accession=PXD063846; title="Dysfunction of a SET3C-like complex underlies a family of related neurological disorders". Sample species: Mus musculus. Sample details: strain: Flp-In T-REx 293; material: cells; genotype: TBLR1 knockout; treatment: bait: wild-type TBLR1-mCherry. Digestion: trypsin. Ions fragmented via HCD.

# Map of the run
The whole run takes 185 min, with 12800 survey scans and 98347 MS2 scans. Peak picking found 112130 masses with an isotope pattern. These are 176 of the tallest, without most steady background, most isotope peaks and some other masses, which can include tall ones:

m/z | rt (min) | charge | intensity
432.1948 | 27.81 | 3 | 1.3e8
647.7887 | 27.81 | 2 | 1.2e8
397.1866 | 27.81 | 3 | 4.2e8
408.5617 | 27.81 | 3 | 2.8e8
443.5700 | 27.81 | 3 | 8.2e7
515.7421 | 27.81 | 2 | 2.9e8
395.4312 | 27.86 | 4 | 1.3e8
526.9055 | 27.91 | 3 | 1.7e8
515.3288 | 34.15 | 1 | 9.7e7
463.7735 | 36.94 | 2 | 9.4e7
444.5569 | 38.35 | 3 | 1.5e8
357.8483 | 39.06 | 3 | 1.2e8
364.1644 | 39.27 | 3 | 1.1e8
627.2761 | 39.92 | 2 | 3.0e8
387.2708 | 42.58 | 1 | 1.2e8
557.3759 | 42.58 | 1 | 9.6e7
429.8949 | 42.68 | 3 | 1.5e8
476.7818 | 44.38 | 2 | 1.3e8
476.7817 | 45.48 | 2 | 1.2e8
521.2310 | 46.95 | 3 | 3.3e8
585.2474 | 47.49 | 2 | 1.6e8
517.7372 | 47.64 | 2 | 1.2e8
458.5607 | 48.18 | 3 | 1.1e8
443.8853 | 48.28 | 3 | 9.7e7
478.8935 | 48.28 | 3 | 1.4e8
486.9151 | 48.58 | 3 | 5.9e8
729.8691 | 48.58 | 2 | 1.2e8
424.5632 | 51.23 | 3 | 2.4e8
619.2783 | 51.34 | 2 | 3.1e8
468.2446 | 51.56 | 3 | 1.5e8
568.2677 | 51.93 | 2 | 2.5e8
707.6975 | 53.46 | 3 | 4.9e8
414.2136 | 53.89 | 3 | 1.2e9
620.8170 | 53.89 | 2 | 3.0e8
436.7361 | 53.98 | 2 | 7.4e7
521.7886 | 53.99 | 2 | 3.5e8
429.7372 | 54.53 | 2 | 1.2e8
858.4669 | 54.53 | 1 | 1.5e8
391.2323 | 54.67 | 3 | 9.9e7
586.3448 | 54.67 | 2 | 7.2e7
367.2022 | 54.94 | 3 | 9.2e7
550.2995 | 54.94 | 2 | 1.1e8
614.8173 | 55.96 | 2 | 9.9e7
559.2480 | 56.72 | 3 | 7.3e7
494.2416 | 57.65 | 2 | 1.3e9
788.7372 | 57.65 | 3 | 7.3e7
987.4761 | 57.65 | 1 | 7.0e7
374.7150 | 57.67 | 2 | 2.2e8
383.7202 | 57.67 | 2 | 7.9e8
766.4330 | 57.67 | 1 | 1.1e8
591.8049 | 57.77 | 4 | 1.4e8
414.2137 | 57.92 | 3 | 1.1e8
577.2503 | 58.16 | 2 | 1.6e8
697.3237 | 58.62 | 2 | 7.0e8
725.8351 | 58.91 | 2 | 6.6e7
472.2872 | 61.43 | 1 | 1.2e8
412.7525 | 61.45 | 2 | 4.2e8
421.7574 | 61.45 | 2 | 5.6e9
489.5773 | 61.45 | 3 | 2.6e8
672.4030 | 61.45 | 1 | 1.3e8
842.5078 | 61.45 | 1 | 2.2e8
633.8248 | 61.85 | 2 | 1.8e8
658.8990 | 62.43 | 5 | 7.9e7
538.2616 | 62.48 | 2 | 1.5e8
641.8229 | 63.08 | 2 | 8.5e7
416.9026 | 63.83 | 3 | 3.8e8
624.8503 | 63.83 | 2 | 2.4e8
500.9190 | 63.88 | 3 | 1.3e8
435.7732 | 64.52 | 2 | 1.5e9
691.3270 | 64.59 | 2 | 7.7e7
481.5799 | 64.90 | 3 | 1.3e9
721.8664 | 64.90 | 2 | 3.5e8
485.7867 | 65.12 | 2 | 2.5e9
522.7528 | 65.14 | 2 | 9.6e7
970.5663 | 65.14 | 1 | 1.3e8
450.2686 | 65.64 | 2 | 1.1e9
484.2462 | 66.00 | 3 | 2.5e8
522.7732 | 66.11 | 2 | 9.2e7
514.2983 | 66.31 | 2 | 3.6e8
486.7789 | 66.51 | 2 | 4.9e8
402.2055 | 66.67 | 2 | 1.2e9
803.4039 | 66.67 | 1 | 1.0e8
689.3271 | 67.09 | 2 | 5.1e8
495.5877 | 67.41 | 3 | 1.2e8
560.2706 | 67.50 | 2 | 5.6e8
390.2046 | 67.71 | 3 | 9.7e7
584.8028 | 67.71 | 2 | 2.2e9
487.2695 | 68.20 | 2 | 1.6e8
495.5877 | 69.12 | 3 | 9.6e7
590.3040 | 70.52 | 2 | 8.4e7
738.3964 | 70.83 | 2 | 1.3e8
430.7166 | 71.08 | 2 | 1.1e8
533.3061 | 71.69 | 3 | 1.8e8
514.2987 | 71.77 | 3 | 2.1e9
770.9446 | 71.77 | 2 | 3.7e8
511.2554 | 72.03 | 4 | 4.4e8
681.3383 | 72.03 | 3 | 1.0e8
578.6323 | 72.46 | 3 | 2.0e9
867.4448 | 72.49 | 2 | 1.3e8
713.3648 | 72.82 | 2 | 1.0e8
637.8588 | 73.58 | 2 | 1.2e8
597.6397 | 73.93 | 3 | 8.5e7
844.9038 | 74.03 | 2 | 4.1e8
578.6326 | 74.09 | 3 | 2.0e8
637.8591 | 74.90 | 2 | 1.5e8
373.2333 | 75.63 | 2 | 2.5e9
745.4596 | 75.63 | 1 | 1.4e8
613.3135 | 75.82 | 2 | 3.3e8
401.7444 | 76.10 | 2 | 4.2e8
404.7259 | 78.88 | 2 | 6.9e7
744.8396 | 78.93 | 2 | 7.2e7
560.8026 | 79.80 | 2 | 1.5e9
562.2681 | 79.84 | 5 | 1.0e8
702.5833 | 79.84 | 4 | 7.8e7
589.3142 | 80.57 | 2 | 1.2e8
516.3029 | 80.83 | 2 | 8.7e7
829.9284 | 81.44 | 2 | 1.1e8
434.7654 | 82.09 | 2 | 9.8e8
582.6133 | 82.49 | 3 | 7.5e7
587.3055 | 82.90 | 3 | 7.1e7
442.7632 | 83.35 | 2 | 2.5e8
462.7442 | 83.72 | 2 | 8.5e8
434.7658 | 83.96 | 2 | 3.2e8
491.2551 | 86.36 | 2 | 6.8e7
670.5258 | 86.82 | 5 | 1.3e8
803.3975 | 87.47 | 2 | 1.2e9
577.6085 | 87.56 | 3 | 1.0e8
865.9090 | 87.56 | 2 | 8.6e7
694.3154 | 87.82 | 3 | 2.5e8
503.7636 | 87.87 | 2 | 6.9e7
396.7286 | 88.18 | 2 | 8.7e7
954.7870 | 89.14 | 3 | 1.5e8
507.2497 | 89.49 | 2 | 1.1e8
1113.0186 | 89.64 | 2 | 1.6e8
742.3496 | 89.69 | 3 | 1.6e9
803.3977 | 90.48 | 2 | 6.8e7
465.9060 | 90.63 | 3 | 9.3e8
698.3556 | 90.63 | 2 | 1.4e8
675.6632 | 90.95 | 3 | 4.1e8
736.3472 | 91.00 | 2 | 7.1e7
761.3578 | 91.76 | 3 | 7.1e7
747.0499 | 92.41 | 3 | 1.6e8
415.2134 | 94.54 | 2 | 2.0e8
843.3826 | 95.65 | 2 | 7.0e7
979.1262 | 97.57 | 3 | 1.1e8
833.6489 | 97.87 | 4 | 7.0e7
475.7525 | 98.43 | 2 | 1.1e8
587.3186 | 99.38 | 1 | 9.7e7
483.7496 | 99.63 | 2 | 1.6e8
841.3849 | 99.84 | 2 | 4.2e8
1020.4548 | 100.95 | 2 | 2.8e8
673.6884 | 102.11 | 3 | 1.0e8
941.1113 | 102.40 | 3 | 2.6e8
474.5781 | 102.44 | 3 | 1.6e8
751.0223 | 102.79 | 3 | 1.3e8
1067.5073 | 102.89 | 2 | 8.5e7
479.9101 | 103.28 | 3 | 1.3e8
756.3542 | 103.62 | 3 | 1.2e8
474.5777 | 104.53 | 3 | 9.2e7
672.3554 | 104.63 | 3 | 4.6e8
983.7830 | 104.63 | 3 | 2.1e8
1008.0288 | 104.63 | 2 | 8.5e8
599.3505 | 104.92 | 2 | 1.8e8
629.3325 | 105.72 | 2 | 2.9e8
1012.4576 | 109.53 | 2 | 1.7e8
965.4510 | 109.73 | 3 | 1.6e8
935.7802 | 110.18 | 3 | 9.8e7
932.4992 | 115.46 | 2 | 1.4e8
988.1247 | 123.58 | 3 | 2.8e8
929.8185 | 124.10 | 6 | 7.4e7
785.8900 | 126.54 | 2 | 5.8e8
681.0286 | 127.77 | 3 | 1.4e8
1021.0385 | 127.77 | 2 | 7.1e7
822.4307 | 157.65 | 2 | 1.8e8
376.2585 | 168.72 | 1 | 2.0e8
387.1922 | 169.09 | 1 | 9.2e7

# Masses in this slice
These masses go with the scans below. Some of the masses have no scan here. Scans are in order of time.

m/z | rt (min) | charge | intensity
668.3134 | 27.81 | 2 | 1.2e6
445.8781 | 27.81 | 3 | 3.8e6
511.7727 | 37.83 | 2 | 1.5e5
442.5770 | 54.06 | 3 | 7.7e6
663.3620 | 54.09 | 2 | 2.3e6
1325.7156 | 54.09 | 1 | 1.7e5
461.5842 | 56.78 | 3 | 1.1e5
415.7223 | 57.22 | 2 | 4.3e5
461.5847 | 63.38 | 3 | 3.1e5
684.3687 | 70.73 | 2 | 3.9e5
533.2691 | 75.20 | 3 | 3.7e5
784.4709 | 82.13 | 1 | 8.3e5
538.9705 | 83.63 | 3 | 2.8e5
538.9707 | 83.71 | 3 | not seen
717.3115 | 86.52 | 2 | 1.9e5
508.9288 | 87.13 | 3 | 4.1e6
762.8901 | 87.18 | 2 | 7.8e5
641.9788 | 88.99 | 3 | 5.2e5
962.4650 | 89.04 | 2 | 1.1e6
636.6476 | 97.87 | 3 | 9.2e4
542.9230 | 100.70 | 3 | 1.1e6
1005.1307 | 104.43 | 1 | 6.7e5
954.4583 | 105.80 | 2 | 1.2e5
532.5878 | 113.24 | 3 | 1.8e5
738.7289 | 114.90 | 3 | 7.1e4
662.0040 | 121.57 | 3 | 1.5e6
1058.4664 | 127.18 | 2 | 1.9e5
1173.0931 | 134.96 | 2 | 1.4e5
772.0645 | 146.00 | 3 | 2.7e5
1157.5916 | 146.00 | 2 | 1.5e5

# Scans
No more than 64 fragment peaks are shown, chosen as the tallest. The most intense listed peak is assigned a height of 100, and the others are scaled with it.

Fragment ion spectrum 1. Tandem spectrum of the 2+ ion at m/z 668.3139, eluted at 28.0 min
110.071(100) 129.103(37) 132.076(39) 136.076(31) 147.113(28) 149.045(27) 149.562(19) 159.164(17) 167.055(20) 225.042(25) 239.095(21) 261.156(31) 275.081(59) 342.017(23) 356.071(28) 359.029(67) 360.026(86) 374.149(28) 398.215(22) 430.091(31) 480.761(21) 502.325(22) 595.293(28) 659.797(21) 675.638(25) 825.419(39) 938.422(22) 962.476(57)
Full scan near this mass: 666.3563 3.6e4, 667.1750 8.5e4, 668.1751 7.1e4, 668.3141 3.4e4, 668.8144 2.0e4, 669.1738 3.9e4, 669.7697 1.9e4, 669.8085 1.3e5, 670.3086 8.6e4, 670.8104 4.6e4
Peak annotations: 147.113 y1 +K; 261.156 y2 +N; 398.215 y3 +H; 825.419 y7; 962.476 y8 +H; 275.081 b2 +NC(cam); 374.149 b3 +V; 938.422 b8; 129.103 y1-18; 659.797 p-17^2; 110.071 immonium H
Candidates:
1. NC(cam)VHDLQAHNK (prob. 0.99)

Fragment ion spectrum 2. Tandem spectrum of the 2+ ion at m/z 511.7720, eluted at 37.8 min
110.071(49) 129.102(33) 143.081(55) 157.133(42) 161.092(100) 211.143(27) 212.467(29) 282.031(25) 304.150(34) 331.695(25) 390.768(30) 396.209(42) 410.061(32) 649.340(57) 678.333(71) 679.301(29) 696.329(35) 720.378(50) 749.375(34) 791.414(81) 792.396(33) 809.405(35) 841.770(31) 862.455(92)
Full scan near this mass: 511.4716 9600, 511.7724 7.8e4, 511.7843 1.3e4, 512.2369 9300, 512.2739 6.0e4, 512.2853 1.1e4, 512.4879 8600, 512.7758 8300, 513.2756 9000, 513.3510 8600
Peak annotations: 161.092 y2 +AA; 649.340 b6; 720.378 b7 +A; 791.414 b8 +A; 396.209 b8^2; 862.455 b9 +A; 143.081 y2-18; 157.133 a2; 110.071 immonium H
Candidates:
1. LAQQHAAAAAA (prob. 0.75)

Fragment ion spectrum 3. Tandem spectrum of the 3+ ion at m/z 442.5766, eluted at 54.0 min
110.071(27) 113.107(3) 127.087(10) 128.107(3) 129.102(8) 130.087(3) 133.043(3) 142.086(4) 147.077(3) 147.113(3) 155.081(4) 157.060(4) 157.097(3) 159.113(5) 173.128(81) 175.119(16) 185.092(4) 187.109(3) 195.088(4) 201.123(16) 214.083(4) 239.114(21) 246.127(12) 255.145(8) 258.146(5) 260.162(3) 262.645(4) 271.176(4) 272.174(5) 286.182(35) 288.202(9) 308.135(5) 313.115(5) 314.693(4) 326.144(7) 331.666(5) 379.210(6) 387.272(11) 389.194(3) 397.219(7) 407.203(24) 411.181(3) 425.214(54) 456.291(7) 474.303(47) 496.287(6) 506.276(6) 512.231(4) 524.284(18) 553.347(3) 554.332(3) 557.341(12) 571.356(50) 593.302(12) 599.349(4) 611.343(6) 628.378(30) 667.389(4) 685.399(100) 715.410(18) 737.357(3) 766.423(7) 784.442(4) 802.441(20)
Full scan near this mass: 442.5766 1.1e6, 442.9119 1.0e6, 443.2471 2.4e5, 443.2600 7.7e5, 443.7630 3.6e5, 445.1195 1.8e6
Peak annotations: 175.119 y1 +R; 288.202 y2 +L; 387.272 y3 +V; 474.303 y4 +S; 571.356 y5 +P; 286.182 y5^2; 628.378 y6 +G; 314.693 y6^2; 715.410 y7 +S; 802.441 y8 +S; 239.114 b2 +HT; 326.144 b3 +S; 425.214 b4 +V; 524.284 b5 +V; 262.645 b5^2; 271.176 y2-17; 456.291 y4-18; 553.347 y5-18; 554.332 y5-17; 308.135 b3-18; 407.203 b4-18; 506.276 b5-18; 593.302 b6-18; 737.357 b8-18; 397.219 a4; 496.287 a5; 127.087 internal-GP-28; 155.081 internal-GP; 157.097 internal-PS-28; 159.113 internal-SV-28; 185.092 internal-PS; 187.109 internal-SV; 110.071 immonium H
Candidates:
1. HTSVVSSGPSVLR (prob. 0.99)

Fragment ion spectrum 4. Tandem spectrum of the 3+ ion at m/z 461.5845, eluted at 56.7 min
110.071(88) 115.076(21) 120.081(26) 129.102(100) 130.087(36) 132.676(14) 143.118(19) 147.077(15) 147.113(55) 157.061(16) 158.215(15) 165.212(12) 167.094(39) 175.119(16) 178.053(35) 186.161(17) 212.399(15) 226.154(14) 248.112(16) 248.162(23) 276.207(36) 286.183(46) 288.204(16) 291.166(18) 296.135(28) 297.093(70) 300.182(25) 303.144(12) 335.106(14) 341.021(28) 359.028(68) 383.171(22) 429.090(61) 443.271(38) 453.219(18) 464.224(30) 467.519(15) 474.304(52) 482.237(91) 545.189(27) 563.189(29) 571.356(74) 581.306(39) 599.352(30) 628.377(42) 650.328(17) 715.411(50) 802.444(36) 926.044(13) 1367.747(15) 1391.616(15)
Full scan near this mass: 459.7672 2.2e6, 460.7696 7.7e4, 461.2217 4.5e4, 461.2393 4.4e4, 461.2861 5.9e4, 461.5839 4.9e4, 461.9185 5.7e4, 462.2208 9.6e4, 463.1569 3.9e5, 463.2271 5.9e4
Peak annotations: 175.119 y1 +R; 288.204 y2 +L; 474.304 y4 +SV; 571.356 y5 +P; 286.183 y5^2; 628.377 y6 +G; 715.411 y7 +S; 802.444 y8 +S; 296.135 b2 +H(cam)T; 383.171 b3 +S; 482.237 b4 +V; 581.306 b5 +V; 464.224 b4-18; 650.328 b6-18; 167.094 a1; 110.071 immonium H
Candidates:
1. H(cam)TSVVSSGPSVLR (prob. 0.40)
2. (cam)-HTSVVSSGPSVLR (prob. 0.30)

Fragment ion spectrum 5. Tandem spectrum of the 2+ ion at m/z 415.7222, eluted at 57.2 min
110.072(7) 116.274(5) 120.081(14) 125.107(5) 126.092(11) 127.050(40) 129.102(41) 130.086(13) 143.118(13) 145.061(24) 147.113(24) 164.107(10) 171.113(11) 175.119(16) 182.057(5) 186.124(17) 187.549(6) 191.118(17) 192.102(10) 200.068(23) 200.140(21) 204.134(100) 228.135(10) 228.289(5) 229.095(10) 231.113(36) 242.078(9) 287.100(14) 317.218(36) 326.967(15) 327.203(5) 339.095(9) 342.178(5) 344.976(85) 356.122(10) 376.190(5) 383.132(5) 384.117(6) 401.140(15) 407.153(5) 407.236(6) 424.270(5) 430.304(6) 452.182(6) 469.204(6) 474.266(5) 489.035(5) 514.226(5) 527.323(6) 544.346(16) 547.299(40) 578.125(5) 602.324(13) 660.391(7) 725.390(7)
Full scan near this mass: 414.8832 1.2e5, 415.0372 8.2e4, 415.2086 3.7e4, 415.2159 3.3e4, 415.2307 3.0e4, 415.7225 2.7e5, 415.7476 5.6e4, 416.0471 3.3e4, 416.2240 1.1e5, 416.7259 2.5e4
Peak annotations: 147.113 y1 +K; 204.134 y2 +G; 317.218 y3 +L; 430.304 y4 +L; 544.346 y5 +N; 287.100 b2 +(cam)-DN; 401.140 b3 +N; 514.226 b4 +L; 129.102 y1-18; 130.086 y1-17; 186.124 y2-18; 527.323 y5-17; 383.132 b3-18; 384.117 b3-17; 145.061 a1; 342.178 internal-NNL
Candidates:
1. (cam)-DNNLLGK (prob. 0.65)
2. D(cam)NNLLGK (prob. 0.05)

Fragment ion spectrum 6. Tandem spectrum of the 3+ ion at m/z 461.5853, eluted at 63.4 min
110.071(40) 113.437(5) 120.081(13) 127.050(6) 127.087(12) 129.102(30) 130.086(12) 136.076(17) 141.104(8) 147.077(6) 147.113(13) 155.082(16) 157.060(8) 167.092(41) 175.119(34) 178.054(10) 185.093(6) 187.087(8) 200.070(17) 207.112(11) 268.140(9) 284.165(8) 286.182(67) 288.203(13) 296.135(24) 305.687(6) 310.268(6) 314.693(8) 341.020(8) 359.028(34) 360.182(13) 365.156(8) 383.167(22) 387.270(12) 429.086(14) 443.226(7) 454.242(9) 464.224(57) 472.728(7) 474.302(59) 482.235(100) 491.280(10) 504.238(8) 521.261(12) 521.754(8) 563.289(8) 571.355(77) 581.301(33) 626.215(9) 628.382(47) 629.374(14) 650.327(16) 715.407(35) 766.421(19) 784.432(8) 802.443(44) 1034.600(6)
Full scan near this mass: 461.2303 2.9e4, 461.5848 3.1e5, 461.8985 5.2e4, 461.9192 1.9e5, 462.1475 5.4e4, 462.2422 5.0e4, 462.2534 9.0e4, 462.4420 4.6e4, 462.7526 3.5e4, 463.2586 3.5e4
Against scan 3, the neutral mass is about 57.03 Da heavier. Shared peaks include scan 3's y3, y4, y5, y5^2, y6, y6^2, y7 and y8. Shifted by that mass: that scan's b2 to 296.135, b3 to 383.167, b4 to 482.235, b5 to 581.301.
Peak annotations: 175.119 y1 +R; 288.203 y2 +L; 387.270 y3 +V; 474.302 y4 +S; 571.355 y5 +P; 286.182 y5^2; 628.382 y6 +G; 314.693 y6^2; 715.407 y7 +S; 802.443 y8 +S; 296.135 b2 +(cam)-HT; 383.167 b3 +S; 482.235 b4 +V; 581.301 b5 +V; 305.687 y6-18^2; 784.432 y8-18; 365.156 b3-18; 464.224 b4-18; 563.289 b5-18; 650.327 b6-18; 167.092 a1; 268.140 a2; 454.242 a4; 127.087 internal-GP-28; 155.082 internal-GP; 185.093 internal-PS; 110.071 immonium H
Candidates:
1. (cam)-HTSVVSSGPSVLR (prob. 0.60)
2. H(cam)TSVVSSGPSVLR (prob. 0.15)

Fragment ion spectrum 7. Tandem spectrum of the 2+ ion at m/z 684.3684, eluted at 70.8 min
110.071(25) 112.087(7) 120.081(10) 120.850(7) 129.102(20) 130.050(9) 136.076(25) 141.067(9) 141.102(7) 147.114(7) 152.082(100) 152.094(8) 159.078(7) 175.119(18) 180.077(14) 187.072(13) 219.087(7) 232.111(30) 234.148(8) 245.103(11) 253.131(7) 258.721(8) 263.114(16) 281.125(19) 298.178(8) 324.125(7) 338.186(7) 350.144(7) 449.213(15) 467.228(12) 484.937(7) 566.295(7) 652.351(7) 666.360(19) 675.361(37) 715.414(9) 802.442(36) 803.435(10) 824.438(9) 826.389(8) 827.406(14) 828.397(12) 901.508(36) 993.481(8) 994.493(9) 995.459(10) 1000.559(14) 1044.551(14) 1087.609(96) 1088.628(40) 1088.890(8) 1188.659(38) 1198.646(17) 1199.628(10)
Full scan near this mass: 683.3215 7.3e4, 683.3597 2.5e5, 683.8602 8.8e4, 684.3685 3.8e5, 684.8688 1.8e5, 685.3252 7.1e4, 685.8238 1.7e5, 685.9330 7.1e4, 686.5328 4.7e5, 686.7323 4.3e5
Relative to scan 3, the neutral mass is about 42.01 Da heavier. Shared peaks include that scan's y1, y7 and y8. Moved by the same mass: scan 3's b2 to 281.125, b4 to 467.228, b5 to 566.295.
Peak annotations: 175.119 y1 +R; 715.414 y7; 802.442 y8 +S; 901.508 y9 +V; 1087.609 y11 +SV; 1188.659 y12 +T; 180.077 b1 +(ac)-H; 281.125 b2 +T; 467.228 b4 +SV; 566.295 b5 +V; 263.114 b2-18; 350.144 b3-18; 449.213 b4-18; 152.082 a1; 253.131 a2; 675.361 p-18^2; 110.071 immonium H; 112.087 immonium R-17
Candidates:
1. (ac)-HTSVVSSGPSVLR (prob. 0.85)

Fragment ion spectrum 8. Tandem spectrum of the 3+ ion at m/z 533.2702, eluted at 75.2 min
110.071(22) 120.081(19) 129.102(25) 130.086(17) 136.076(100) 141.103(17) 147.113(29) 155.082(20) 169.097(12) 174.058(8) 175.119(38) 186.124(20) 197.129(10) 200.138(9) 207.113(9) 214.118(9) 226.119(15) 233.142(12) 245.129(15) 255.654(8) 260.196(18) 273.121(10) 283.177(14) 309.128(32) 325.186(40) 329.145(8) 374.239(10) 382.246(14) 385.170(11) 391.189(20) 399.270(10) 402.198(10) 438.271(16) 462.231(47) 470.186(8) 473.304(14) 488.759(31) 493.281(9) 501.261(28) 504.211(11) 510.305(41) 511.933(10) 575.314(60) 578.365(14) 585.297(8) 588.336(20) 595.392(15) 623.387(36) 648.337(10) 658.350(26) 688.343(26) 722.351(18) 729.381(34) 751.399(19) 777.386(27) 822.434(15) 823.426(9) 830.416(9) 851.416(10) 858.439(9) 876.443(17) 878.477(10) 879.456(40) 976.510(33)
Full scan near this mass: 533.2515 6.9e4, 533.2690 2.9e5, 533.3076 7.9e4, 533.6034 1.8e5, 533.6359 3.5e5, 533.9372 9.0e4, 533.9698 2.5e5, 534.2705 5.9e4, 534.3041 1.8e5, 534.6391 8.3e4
Peak annotations: 175.119 y1 +R; 391.189 y3 +TD; 462.231 y4 +A; 575.314 y5 +L; 722.351 y6 +M(ox); 402.198 b3 +(cam)-TDK; 501.261 b4 +V; 648.337 b5 +F; 777.386 b6 +E; 876.443 b7 +V; 273.121 y2-17; 658.350 y6-64; 385.170 b3-17; 858.439 b7-18; 511.933 p-64^3; 120.081 immonium F
Candidates:
1. (cam)-TDKVFEVM(ox)LATDR (prob. 0.50)
2. TDK(cam)VFEVM(ox)LATDR (prob. 0.15)
3. TD(cam)KVFEVM(ox)LATDR (prob. 0.05)

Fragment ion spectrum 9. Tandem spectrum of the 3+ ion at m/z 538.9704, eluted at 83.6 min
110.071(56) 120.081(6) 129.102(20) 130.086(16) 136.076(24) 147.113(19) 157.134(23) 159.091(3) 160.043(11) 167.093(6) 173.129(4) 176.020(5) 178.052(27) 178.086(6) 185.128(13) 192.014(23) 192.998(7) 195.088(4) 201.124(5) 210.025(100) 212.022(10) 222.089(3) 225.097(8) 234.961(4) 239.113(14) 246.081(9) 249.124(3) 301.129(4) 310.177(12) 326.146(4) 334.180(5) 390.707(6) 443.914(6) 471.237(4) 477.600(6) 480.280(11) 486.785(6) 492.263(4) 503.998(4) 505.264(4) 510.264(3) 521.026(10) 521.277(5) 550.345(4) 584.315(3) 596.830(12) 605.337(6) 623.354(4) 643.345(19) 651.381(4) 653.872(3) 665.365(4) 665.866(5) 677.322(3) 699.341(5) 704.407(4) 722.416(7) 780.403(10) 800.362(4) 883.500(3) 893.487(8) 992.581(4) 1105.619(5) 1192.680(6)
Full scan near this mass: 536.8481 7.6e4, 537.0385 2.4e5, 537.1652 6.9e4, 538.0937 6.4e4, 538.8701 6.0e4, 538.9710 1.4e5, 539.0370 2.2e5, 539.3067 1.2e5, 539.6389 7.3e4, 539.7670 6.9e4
Peak annotations: 147.113 y1 +K; 310.177 y2 +Y; 480.280 y4 +GL; 643.345 y5 +Y; 780.403 y6 +H; 390.707 y6^2; 893.487 y7 +L; 1105.619 y9 +LV; 1192.680 y10 +S; 665.365 y11^2 +H; 443.914 y11^3; 477.600 y12^3 +T; 185.128 b2 +AL; 510.264 b5 +THS; 623.354 b6 +L; 722.416 b7 +V; 486.785 b9^2 +LH; 596.830 b11^2 +YG; 129.102 y1-18; 130.086 y1-17; 492.263 b5-18; 605.337 b6-18; 704.407 b7-18; 157.134 a2; 173.129 internal-SL-28; 201.124 internal-SL; 225.097 internal-HS; 239.113 internal-TH; 301.129 internal-HY; 326.146 internal-THS; 471.237 internal-LHYG; 110.071 immonium H; 136.076 immonium Y; 665.866 y11^2 isotope
Candidates:
1. ALTHSLVLHYGLYK (prob. 0.99)

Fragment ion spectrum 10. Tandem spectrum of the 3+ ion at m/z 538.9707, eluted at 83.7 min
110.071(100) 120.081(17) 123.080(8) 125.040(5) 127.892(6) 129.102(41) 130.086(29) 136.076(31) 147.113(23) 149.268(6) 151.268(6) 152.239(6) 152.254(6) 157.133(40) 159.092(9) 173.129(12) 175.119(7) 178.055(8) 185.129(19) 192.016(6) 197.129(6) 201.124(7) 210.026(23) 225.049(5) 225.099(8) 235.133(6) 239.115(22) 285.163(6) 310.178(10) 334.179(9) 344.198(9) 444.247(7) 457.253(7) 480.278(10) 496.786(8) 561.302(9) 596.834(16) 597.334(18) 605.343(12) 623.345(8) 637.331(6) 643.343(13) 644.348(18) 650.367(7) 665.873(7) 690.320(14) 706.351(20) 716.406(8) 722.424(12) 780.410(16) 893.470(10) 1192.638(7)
Same precursor as scan 9 and at about the same time. Shared peaks include that scan's b6, b7, b11^2, y1, y2, y4, y5 and y6.
Peak annotations: 147.113 y1 +K; 310.178 y2 +Y; 480.278 y4 +GL; 643.343 y5 +Y; 780.410 y6 +H; 496.786 y8^2 +VL; 185.129 b2 +AL; 623.345 b6; 722.424 b7 +V; 1192.638 b11; 596.834 b11^2; 129.102 y1-18; 130.086 y1-17; 605.343 b6-18; 157.133 a2; 173.129 internal-SL-28; 201.124 internal-SL; 225.099 internal-HS; 239.115 internal-TH; 334.179 internal-YGL; 110.071 immonium H; 136.076 immonium Y; 597.334 b11^2 isotope
Candidates:
1. ALTHSLVLHYGLYK (prob. 0.99)

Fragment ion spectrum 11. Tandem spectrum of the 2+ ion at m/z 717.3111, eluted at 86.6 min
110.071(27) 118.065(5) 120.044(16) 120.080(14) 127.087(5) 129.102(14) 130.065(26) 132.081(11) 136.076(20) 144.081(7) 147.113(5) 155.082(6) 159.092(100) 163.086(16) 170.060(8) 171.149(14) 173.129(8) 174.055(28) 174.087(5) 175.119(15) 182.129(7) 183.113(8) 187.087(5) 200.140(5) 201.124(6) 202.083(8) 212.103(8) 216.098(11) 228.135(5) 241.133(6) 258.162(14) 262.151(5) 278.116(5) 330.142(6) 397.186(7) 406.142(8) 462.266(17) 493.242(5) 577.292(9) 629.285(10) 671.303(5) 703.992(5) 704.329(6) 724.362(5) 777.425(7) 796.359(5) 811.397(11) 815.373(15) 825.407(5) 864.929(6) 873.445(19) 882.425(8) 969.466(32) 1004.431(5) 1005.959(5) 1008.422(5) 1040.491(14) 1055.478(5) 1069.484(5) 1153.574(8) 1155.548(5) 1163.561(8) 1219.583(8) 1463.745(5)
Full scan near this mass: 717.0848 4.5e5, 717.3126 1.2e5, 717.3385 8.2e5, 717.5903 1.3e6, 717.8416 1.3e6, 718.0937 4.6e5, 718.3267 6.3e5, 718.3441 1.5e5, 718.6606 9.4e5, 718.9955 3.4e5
Peak annotations: 147.113 y1 +K; 629.285 y5; 815.373 y6 +W; 406.142 b3 +(pyro)-QFM(ox); 129.102 y1-18; 110.071 immonium H; 120.080 immonium F; 159.092 immonium W
Candidates:
1. (pyro)-QFM(ox)NVWTDHEK (prob. 0.90)

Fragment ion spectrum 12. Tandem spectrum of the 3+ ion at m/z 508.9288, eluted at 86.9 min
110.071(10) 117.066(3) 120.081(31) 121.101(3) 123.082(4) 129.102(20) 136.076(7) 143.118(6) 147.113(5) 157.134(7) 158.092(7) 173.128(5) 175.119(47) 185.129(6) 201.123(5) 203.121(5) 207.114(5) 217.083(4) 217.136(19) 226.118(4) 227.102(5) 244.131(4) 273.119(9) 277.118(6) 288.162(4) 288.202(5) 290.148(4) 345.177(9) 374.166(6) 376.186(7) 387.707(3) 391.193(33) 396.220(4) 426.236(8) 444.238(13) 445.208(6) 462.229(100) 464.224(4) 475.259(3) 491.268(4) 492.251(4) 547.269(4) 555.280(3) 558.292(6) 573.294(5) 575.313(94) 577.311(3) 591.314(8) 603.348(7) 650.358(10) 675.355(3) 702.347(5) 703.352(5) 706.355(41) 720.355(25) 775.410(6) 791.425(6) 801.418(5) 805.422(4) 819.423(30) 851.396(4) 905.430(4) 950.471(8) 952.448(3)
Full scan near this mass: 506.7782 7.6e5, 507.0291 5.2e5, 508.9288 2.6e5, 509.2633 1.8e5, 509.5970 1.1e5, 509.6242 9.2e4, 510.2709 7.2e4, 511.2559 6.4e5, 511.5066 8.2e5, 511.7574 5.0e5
Peak annotations: 175.119 y1 +R; 290.148 y2 +D; 391.193 y3 +T; 462.229 y4 +A; 575.313 y5 +L; 288.162 y5^2; 706.355 y6 +M; 805.422 y7 +V; 217.083 b2 +TD; 345.177 b3 +K; 591.314 b5 +VF; 720.355 b6 +E; 819.423 b7 +V; 950.471 b8 +M; 158.092 y1-17; 273.119 y2-17; 374.166 y3-17; 445.208 y4-17; 558.292 y5-17; 703.352 y12-18^2; 426.236 b4-18; 702.347 b6-18; 801.418 b7-18; 791.425 a7; 157.134 internal-LA-28; 185.129 internal-LA; 244.131 internal-DK; 277.118 internal-FE; 376.186 internal-VFE; 120.081 immonium F
Candidates:
1. TDKVFEVMLATDR (prob. 0.99)

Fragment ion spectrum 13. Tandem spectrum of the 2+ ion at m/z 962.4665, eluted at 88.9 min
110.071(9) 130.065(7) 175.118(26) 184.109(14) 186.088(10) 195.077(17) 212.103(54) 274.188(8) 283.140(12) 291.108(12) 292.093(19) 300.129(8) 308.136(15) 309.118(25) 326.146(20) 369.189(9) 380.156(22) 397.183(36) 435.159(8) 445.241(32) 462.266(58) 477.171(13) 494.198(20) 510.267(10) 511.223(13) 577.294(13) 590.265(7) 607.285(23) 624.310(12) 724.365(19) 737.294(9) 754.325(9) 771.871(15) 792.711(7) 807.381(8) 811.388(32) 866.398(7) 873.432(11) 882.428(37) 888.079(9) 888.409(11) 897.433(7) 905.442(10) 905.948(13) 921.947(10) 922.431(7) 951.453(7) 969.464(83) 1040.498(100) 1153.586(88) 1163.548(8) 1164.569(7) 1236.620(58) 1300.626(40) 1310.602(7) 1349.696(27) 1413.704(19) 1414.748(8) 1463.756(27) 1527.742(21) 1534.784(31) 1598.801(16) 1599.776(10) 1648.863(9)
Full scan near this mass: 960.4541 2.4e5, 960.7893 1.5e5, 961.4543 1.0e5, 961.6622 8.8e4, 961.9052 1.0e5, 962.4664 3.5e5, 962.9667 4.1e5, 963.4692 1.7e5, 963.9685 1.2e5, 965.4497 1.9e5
Peak annotations: 175.118 y1 +R; 274.188 y2 +V; 462.266 y4 +ST; 577.294 y5 +D; 724.365 y6 +F; 811.388 y7 +S; 882.428 y8 +A; 969.464 y9 +S; 1040.498 y10 +A; 1153.586 y11 +L; 1300.626 y12 +M(ox); 1413.704 y13 +L; 1527.742 y14 +N; 1598.801 y15 +A; 905.442 y17^2 +PN; 212.103 b2 +NP; 326.146 b3 +N; 397.183 b4 +A; 511.223 b5 +N; 624.310 b6 +L; 445.241 y4-17; 951.453 y9-18; 1236.620 y12-64; 1463.756 y14-64; 1534.784 y15-64; 195.077 b2-17; 308.136 b3-18; 309.118 b3-17; 380.156 b4-17; 494.198 b5-17; 607.285 b6-17; 754.325 b7-17; 184.109 a2; 369.189 a4; 186.088 internal-NA; 283.140 internal-PNA; 300.129 internal-NAN; 510.267 internal-PNANL; 905.948 y17^2 isotope
Candidates:
1. NPNANLM(ox)LASASFDSTVR (prob. 0.99)

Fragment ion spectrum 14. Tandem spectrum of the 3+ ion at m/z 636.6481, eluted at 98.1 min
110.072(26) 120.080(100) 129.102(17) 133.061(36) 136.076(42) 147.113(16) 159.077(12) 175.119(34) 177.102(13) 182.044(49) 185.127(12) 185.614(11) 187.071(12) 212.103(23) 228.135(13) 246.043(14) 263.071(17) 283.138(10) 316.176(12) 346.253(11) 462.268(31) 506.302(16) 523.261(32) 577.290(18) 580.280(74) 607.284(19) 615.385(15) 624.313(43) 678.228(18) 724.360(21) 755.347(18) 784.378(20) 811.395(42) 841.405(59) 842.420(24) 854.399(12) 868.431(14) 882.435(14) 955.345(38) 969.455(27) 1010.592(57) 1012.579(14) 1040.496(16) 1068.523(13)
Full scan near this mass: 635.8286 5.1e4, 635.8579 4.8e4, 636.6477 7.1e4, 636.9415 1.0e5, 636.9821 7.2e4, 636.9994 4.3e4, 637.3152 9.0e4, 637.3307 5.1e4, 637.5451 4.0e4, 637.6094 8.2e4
Relative to scan 13, the neutral mass is about 16.00 Da lighter. Recurring here: scan 13's y1, y4, y5, y6, y7, y8, y9 and y10.
Peak annotations: 175.119 y1 +R; 462.268 y4 +STV; 577.290 y5 +D; 724.360 y6 +F; 811.395 y7 +S; 882.435 y8 +A; 969.455 y9 +S; 1040.496 y10 +A; 212.103 b2 +NP; 624.313 b6; 755.347 b7 +M; 868.431 b8 +L; 607.284 b6-17; 283.138 internal-PNA; 120.080 immonium F
Candidates:
1. NPNANLMLASASFDSTVR (prob. 0.99)

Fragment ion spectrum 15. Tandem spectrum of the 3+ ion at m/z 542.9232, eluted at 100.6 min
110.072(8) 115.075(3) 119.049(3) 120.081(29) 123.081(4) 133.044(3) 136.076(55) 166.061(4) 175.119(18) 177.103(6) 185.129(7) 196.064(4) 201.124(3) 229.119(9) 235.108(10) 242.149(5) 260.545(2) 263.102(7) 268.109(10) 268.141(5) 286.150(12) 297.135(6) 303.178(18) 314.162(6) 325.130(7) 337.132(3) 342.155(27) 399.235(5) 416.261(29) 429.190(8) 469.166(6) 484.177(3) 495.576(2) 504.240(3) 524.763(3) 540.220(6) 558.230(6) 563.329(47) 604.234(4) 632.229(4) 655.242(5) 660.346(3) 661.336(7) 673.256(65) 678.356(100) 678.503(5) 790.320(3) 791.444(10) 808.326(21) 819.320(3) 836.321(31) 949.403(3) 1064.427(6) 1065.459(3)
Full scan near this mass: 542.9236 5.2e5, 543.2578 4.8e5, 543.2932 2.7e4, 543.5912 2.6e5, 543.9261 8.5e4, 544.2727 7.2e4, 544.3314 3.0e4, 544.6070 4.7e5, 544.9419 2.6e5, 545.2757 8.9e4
Peak annotations: 175.119 y1 +R; 303.178 y2 +Q; 416.261 y3 +L; 563.329 y4 +F; 678.356 y5 +D; 791.444 y6 +I; 342.155 b2 +(cam)-FH; 429.190 b3 +S; 558.230 b4 +E; 673.256 b5 +D; 337.132 b5^2; 836.321 b6 +Y; 949.403 b7 +I; 1064.427 b8 +D; 286.150 y2-17; 399.235 y3-17; 660.346 y5-18; 661.336 y5-17; 540.220 b4-18; 655.242 b5-18; 177.103 a1; 314.162 a2; 808.326 a6; 201.124 internal-ID-28; 229.119 internal-ID; 235.108 internal-DF-28; 242.149 internal-LQ; 263.102 internal-DF; 469.166 internal-HSED; 110.072 immonium H; 120.081 immonium F; 136.076 immonium Y
Candidates:
1. (cam)-FHSEDYIDFLQR (prob. 0.60)
2. FH(cam)SEDYIDFLQR (prob. 0.15)

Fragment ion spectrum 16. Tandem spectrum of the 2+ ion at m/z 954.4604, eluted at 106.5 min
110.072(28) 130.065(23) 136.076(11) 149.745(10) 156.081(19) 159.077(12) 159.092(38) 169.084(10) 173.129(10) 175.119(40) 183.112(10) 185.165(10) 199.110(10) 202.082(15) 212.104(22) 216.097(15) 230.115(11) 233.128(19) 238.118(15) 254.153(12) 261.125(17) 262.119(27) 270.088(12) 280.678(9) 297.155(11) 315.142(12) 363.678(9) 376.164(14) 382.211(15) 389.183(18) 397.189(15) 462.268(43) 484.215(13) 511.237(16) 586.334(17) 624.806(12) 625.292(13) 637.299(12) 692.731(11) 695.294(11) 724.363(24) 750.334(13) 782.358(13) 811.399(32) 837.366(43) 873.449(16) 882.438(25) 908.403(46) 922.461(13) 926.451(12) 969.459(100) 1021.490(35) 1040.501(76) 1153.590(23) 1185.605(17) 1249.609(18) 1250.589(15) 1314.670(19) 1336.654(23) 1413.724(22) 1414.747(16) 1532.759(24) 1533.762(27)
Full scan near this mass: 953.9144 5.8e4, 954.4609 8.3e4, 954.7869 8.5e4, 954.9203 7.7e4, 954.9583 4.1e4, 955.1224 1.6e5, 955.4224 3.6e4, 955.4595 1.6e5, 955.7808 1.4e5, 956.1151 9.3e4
The same neutral mass as scan 14, in a different charge state, but 8 min later. The peaks in common include that scan's b2, y1, y4, y6, y7, y8, y9 and y10.
Peak annotations: 175.119 y1 +R; 462.268 y4 +STV; 724.363 y6 +FD; 811.399 y7 +S; 882.438 y8 +A; 969.459 y9 +S; 1040.501 y10 +A; 1153.590 y11 +L; 212.104 b2 +NP; 397.189 b4 +NA; 230.115 internal-ASA
Candidates:
1. NPNANLMLASASFDSTVR (prob. 0.90)

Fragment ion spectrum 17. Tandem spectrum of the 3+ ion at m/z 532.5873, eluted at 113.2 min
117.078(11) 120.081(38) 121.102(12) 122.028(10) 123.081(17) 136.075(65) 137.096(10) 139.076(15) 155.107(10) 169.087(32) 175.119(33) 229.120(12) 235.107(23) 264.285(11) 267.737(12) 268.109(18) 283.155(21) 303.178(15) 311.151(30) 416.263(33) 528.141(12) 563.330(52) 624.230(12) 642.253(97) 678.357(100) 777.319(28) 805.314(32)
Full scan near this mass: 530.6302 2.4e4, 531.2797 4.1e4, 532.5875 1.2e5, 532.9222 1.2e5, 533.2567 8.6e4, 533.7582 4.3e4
Peak annotations: 175.119 y1 +R; 303.178 y2 +Q; 416.263 y3 +L; 563.330 y4 +F; 678.357 y5 +D; 311.151 b2 +(+26)-FH; 642.253 b5 +SED; 805.314 b6 +Y; 283.155 a2; 777.319 a6; 229.120 internal-ID; 120.081 immonium F; 136.075 immonium Y
Candidates:
1. (+26)-FHSEDYIDFLQR (prob. 0.85)

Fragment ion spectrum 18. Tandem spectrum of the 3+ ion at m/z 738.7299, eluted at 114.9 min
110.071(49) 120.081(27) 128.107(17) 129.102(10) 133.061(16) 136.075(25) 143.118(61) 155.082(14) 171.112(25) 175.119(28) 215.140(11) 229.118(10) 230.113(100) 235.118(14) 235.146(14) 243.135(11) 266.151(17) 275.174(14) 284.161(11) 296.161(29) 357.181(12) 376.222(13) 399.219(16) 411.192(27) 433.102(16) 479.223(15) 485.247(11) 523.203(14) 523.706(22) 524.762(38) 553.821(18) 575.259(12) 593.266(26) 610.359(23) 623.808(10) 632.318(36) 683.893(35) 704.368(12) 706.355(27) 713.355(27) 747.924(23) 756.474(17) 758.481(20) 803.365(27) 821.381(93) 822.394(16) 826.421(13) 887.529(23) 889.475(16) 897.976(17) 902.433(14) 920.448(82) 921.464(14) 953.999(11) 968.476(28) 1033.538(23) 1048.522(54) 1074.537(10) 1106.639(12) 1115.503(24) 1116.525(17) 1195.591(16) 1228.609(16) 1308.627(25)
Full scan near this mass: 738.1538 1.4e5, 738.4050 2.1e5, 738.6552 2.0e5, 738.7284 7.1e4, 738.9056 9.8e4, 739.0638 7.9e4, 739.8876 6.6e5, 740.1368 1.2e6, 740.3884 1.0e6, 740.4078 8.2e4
Peak annotations: -
Candidates: unassigned

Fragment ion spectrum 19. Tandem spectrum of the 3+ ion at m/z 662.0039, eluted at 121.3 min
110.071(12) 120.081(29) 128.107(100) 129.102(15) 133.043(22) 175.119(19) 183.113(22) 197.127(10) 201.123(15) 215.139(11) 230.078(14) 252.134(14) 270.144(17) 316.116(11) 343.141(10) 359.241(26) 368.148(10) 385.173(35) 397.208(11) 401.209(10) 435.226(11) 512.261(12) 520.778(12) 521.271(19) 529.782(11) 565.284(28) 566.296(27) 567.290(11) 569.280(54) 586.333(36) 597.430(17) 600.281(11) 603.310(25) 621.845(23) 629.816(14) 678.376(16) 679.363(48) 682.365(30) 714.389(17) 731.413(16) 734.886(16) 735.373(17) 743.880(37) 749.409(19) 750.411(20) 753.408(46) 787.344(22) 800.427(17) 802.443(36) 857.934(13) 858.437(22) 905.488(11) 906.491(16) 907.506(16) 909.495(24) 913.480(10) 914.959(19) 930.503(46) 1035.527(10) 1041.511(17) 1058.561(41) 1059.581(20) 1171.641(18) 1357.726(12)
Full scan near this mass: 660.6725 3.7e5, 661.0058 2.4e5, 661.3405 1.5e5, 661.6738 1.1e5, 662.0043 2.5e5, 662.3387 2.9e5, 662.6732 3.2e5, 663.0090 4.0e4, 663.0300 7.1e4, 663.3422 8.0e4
Peak annotations: 175.119 y1 +R; 359.241 y3 +LA; 603.310 y5 +ED; 731.413 y6 +K; 802.443 y7 +A; 930.503 y8 +Q; 1058.561 y9 +Q; 529.782 y9^2; 1171.641 y10 +L; 586.333 y10^2; 621.845 y11^2 +A; 1357.726 y12 +D; 679.363 y12^2; 743.880 y13^2 +E; 800.427 y14^2 +L; 857.934 y15^2 +D; 914.959 y16^2 +N; 270.144 b2 +(ac)-LN; 385.173 b3 +D; 714.389 y6-17; 913.480 y8-17; 520.778 y9-18^2; 521.271 y9-17^2; 735.373 y13-17^2; 252.134 b2-18; 368.148 b3-17; 128.107 a1; 230.078 internal-ND; 316.116 internal-EDA; 858.437 y15^2 isotope
Candidates:
1. (ac)-LNDLEDALQQAKEDLAR (prob. 0.70)

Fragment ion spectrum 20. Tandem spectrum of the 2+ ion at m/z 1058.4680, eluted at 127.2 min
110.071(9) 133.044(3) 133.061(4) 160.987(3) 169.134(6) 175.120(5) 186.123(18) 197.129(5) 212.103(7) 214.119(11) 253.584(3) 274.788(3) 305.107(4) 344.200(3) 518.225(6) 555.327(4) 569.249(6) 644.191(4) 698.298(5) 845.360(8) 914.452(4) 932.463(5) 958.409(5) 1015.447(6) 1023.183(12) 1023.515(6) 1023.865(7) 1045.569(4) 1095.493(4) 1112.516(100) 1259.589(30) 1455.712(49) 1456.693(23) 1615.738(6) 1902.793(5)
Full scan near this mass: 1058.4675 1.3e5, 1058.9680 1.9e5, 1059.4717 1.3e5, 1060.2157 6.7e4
Peak annotations: 175.120 y1 +R; 569.249 y4 +FC(cam)S; 698.298 y5 +E; 845.360 y6 +F; 1015.447 y8 +GL; 1112.516 y9 +P; 1259.589 y10 +F; 1455.712 y12 +PV; 1615.738 y13 +C(cam); 1902.793 y16 +GDD; 214.119 b2 +NV; 1095.493 y9-17; 644.191 b6-17; 186.123 a2; 169.134 internal-PV-28; 197.129 internal-PV; 133.044 immonium C(cam)
Candidates:
1. NVGDDC(cam)PVFPGLFEFC(cam)SR (prob. 0.99)

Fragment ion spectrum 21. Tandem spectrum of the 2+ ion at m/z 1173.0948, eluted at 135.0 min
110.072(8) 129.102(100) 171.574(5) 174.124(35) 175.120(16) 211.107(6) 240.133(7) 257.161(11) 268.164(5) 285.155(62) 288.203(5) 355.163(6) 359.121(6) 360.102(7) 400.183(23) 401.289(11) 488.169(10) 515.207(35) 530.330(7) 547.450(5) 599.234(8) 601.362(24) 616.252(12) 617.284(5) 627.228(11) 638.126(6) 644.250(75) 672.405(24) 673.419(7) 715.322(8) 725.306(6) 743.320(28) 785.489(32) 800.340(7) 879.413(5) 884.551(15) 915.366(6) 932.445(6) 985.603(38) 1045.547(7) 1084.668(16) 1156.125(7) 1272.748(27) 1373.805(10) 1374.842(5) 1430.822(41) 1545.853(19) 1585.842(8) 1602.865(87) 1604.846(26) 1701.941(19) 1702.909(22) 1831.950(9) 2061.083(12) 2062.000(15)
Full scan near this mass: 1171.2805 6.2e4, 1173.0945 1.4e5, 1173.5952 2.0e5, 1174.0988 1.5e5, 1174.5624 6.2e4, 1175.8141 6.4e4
Peak annotations: 175.120 y1 +R; 288.203 y2 +L; 401.289 y3 +L; 530.330 y4 +E; 601.362 y5 +A; 672.405 y6 +A; 785.489 y7 +L; 884.551 y8 +V; 985.603 y9 +T; 1084.668 y10 +V; 1272.748 y12 +TS; 1373.805 y13 +T; 1430.822 y14 +G; 1545.853 y15 +D; 1602.865 y16 +G; 1701.941 y17 +V; 285.155 b2 +(cam)-VQ; 400.183 b3 +D; 515.207 b4 +D; 644.250 b5 +E; 743.320 b6 +V; 800.340 b7 +G; 915.366 b8 +D; 1585.842 y16-17; 627.228 b5-17; 725.306 b6-18; 129.102 a1; 257.161 a2; 715.322 a6; 359.121 internal-QDD; 360.102 internal-DDE
Candidates:
1. (cam)-VQDDEVGDGTTSVTVLAAELLR (prob. 0.70)

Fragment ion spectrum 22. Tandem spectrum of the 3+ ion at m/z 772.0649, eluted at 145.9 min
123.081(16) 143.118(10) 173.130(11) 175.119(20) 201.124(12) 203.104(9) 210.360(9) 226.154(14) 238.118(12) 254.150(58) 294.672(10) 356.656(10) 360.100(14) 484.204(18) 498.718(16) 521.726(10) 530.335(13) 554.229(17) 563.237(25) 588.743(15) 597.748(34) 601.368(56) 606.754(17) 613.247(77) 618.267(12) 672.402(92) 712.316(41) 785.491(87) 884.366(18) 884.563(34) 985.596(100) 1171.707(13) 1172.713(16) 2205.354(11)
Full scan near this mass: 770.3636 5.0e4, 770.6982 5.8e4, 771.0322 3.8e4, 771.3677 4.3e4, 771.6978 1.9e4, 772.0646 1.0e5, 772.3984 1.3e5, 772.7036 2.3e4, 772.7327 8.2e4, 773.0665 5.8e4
Peak annotations: 175.119 y1 +R; 530.335 y4 +ELL; 601.368 y5 +A; 672.402 y6 +A; 785.491 y7 +L; 884.563 y8 +V; 1171.707 y11 +SVT; 254.150 b2 +(+26)-VQ; 484.204 b4 +DD; 613.247 b5 +E; 712.316 b6 +V; 884.366 b8 +GD; 226.154 a2; 173.130 internal-VT-28; 201.124 internal-VT; 203.104 internal-TT; 1172.713 y11 isotope
Candidates:
1. (+26)-VQDDEVGDGTTSVTVLAAELLR (prob. 0.90)

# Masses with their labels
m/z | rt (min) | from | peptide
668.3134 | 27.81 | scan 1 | NC(cam)VHDLQAHNK
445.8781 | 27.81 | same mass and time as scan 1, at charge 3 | NC(cam)VHDLQAHNK
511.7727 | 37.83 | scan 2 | LAQQHAAAAAA (uncertain)
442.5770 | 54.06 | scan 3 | HTSVVSSGPSVLR
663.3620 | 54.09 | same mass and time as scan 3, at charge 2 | HTSVVSSGPSVLR
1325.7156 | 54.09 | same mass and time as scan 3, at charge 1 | HTSVVSSGPSVLR
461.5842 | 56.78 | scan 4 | H(cam)TSVVSSGPSVLR (only a guess)
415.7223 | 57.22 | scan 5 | (cam)-DNNLLGK (uncertain)
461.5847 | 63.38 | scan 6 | (cam)-HTSVVSSGPSVLR (uncertain)
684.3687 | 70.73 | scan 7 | (ac)-HTSVVSSGPSVLR
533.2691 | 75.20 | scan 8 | (cam)-TDKVFEVM(ox)LATDR (uncertain)
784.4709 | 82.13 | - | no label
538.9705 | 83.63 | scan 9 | ALTHSLVLHYGLYK
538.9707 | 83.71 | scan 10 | ALTHSLVLHYGLYK
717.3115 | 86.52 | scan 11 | (pyro)-QFM(ox)NVWTDHEK
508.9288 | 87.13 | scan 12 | TDKVFEVMLATDR
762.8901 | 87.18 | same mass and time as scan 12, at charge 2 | TDKVFEVMLATDR
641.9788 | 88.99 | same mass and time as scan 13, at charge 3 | NPNANLM(ox)LASASFDSTVR
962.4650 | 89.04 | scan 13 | NPNANLM(ox)LASASFDSTVR
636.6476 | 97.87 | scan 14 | NPNANLMLASASFDSTVR
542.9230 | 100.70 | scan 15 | (cam)-FHSEDYIDFLQR (uncertain)
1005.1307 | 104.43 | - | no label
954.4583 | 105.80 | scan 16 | NPNANLMLASASFDSTVR
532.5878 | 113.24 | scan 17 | (+26)-FHSEDYIDFLQR
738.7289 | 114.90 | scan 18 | no label
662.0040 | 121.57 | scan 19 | (ac)-LNDLEDALQQAKEDLAR (uncertain)
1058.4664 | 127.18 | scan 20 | NVGDDC(cam)PVFPGLFEFC(cam)SR
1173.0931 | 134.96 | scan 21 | (cam)-VQDDEVGDGTTSVTVLAAELLR (uncertain)
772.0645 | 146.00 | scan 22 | (+26)-VQDDEVGDGTTSVTVLAAELLR
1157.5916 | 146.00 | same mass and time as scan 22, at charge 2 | (+26)-VQDDEVGDGTTSVTVLAAELLR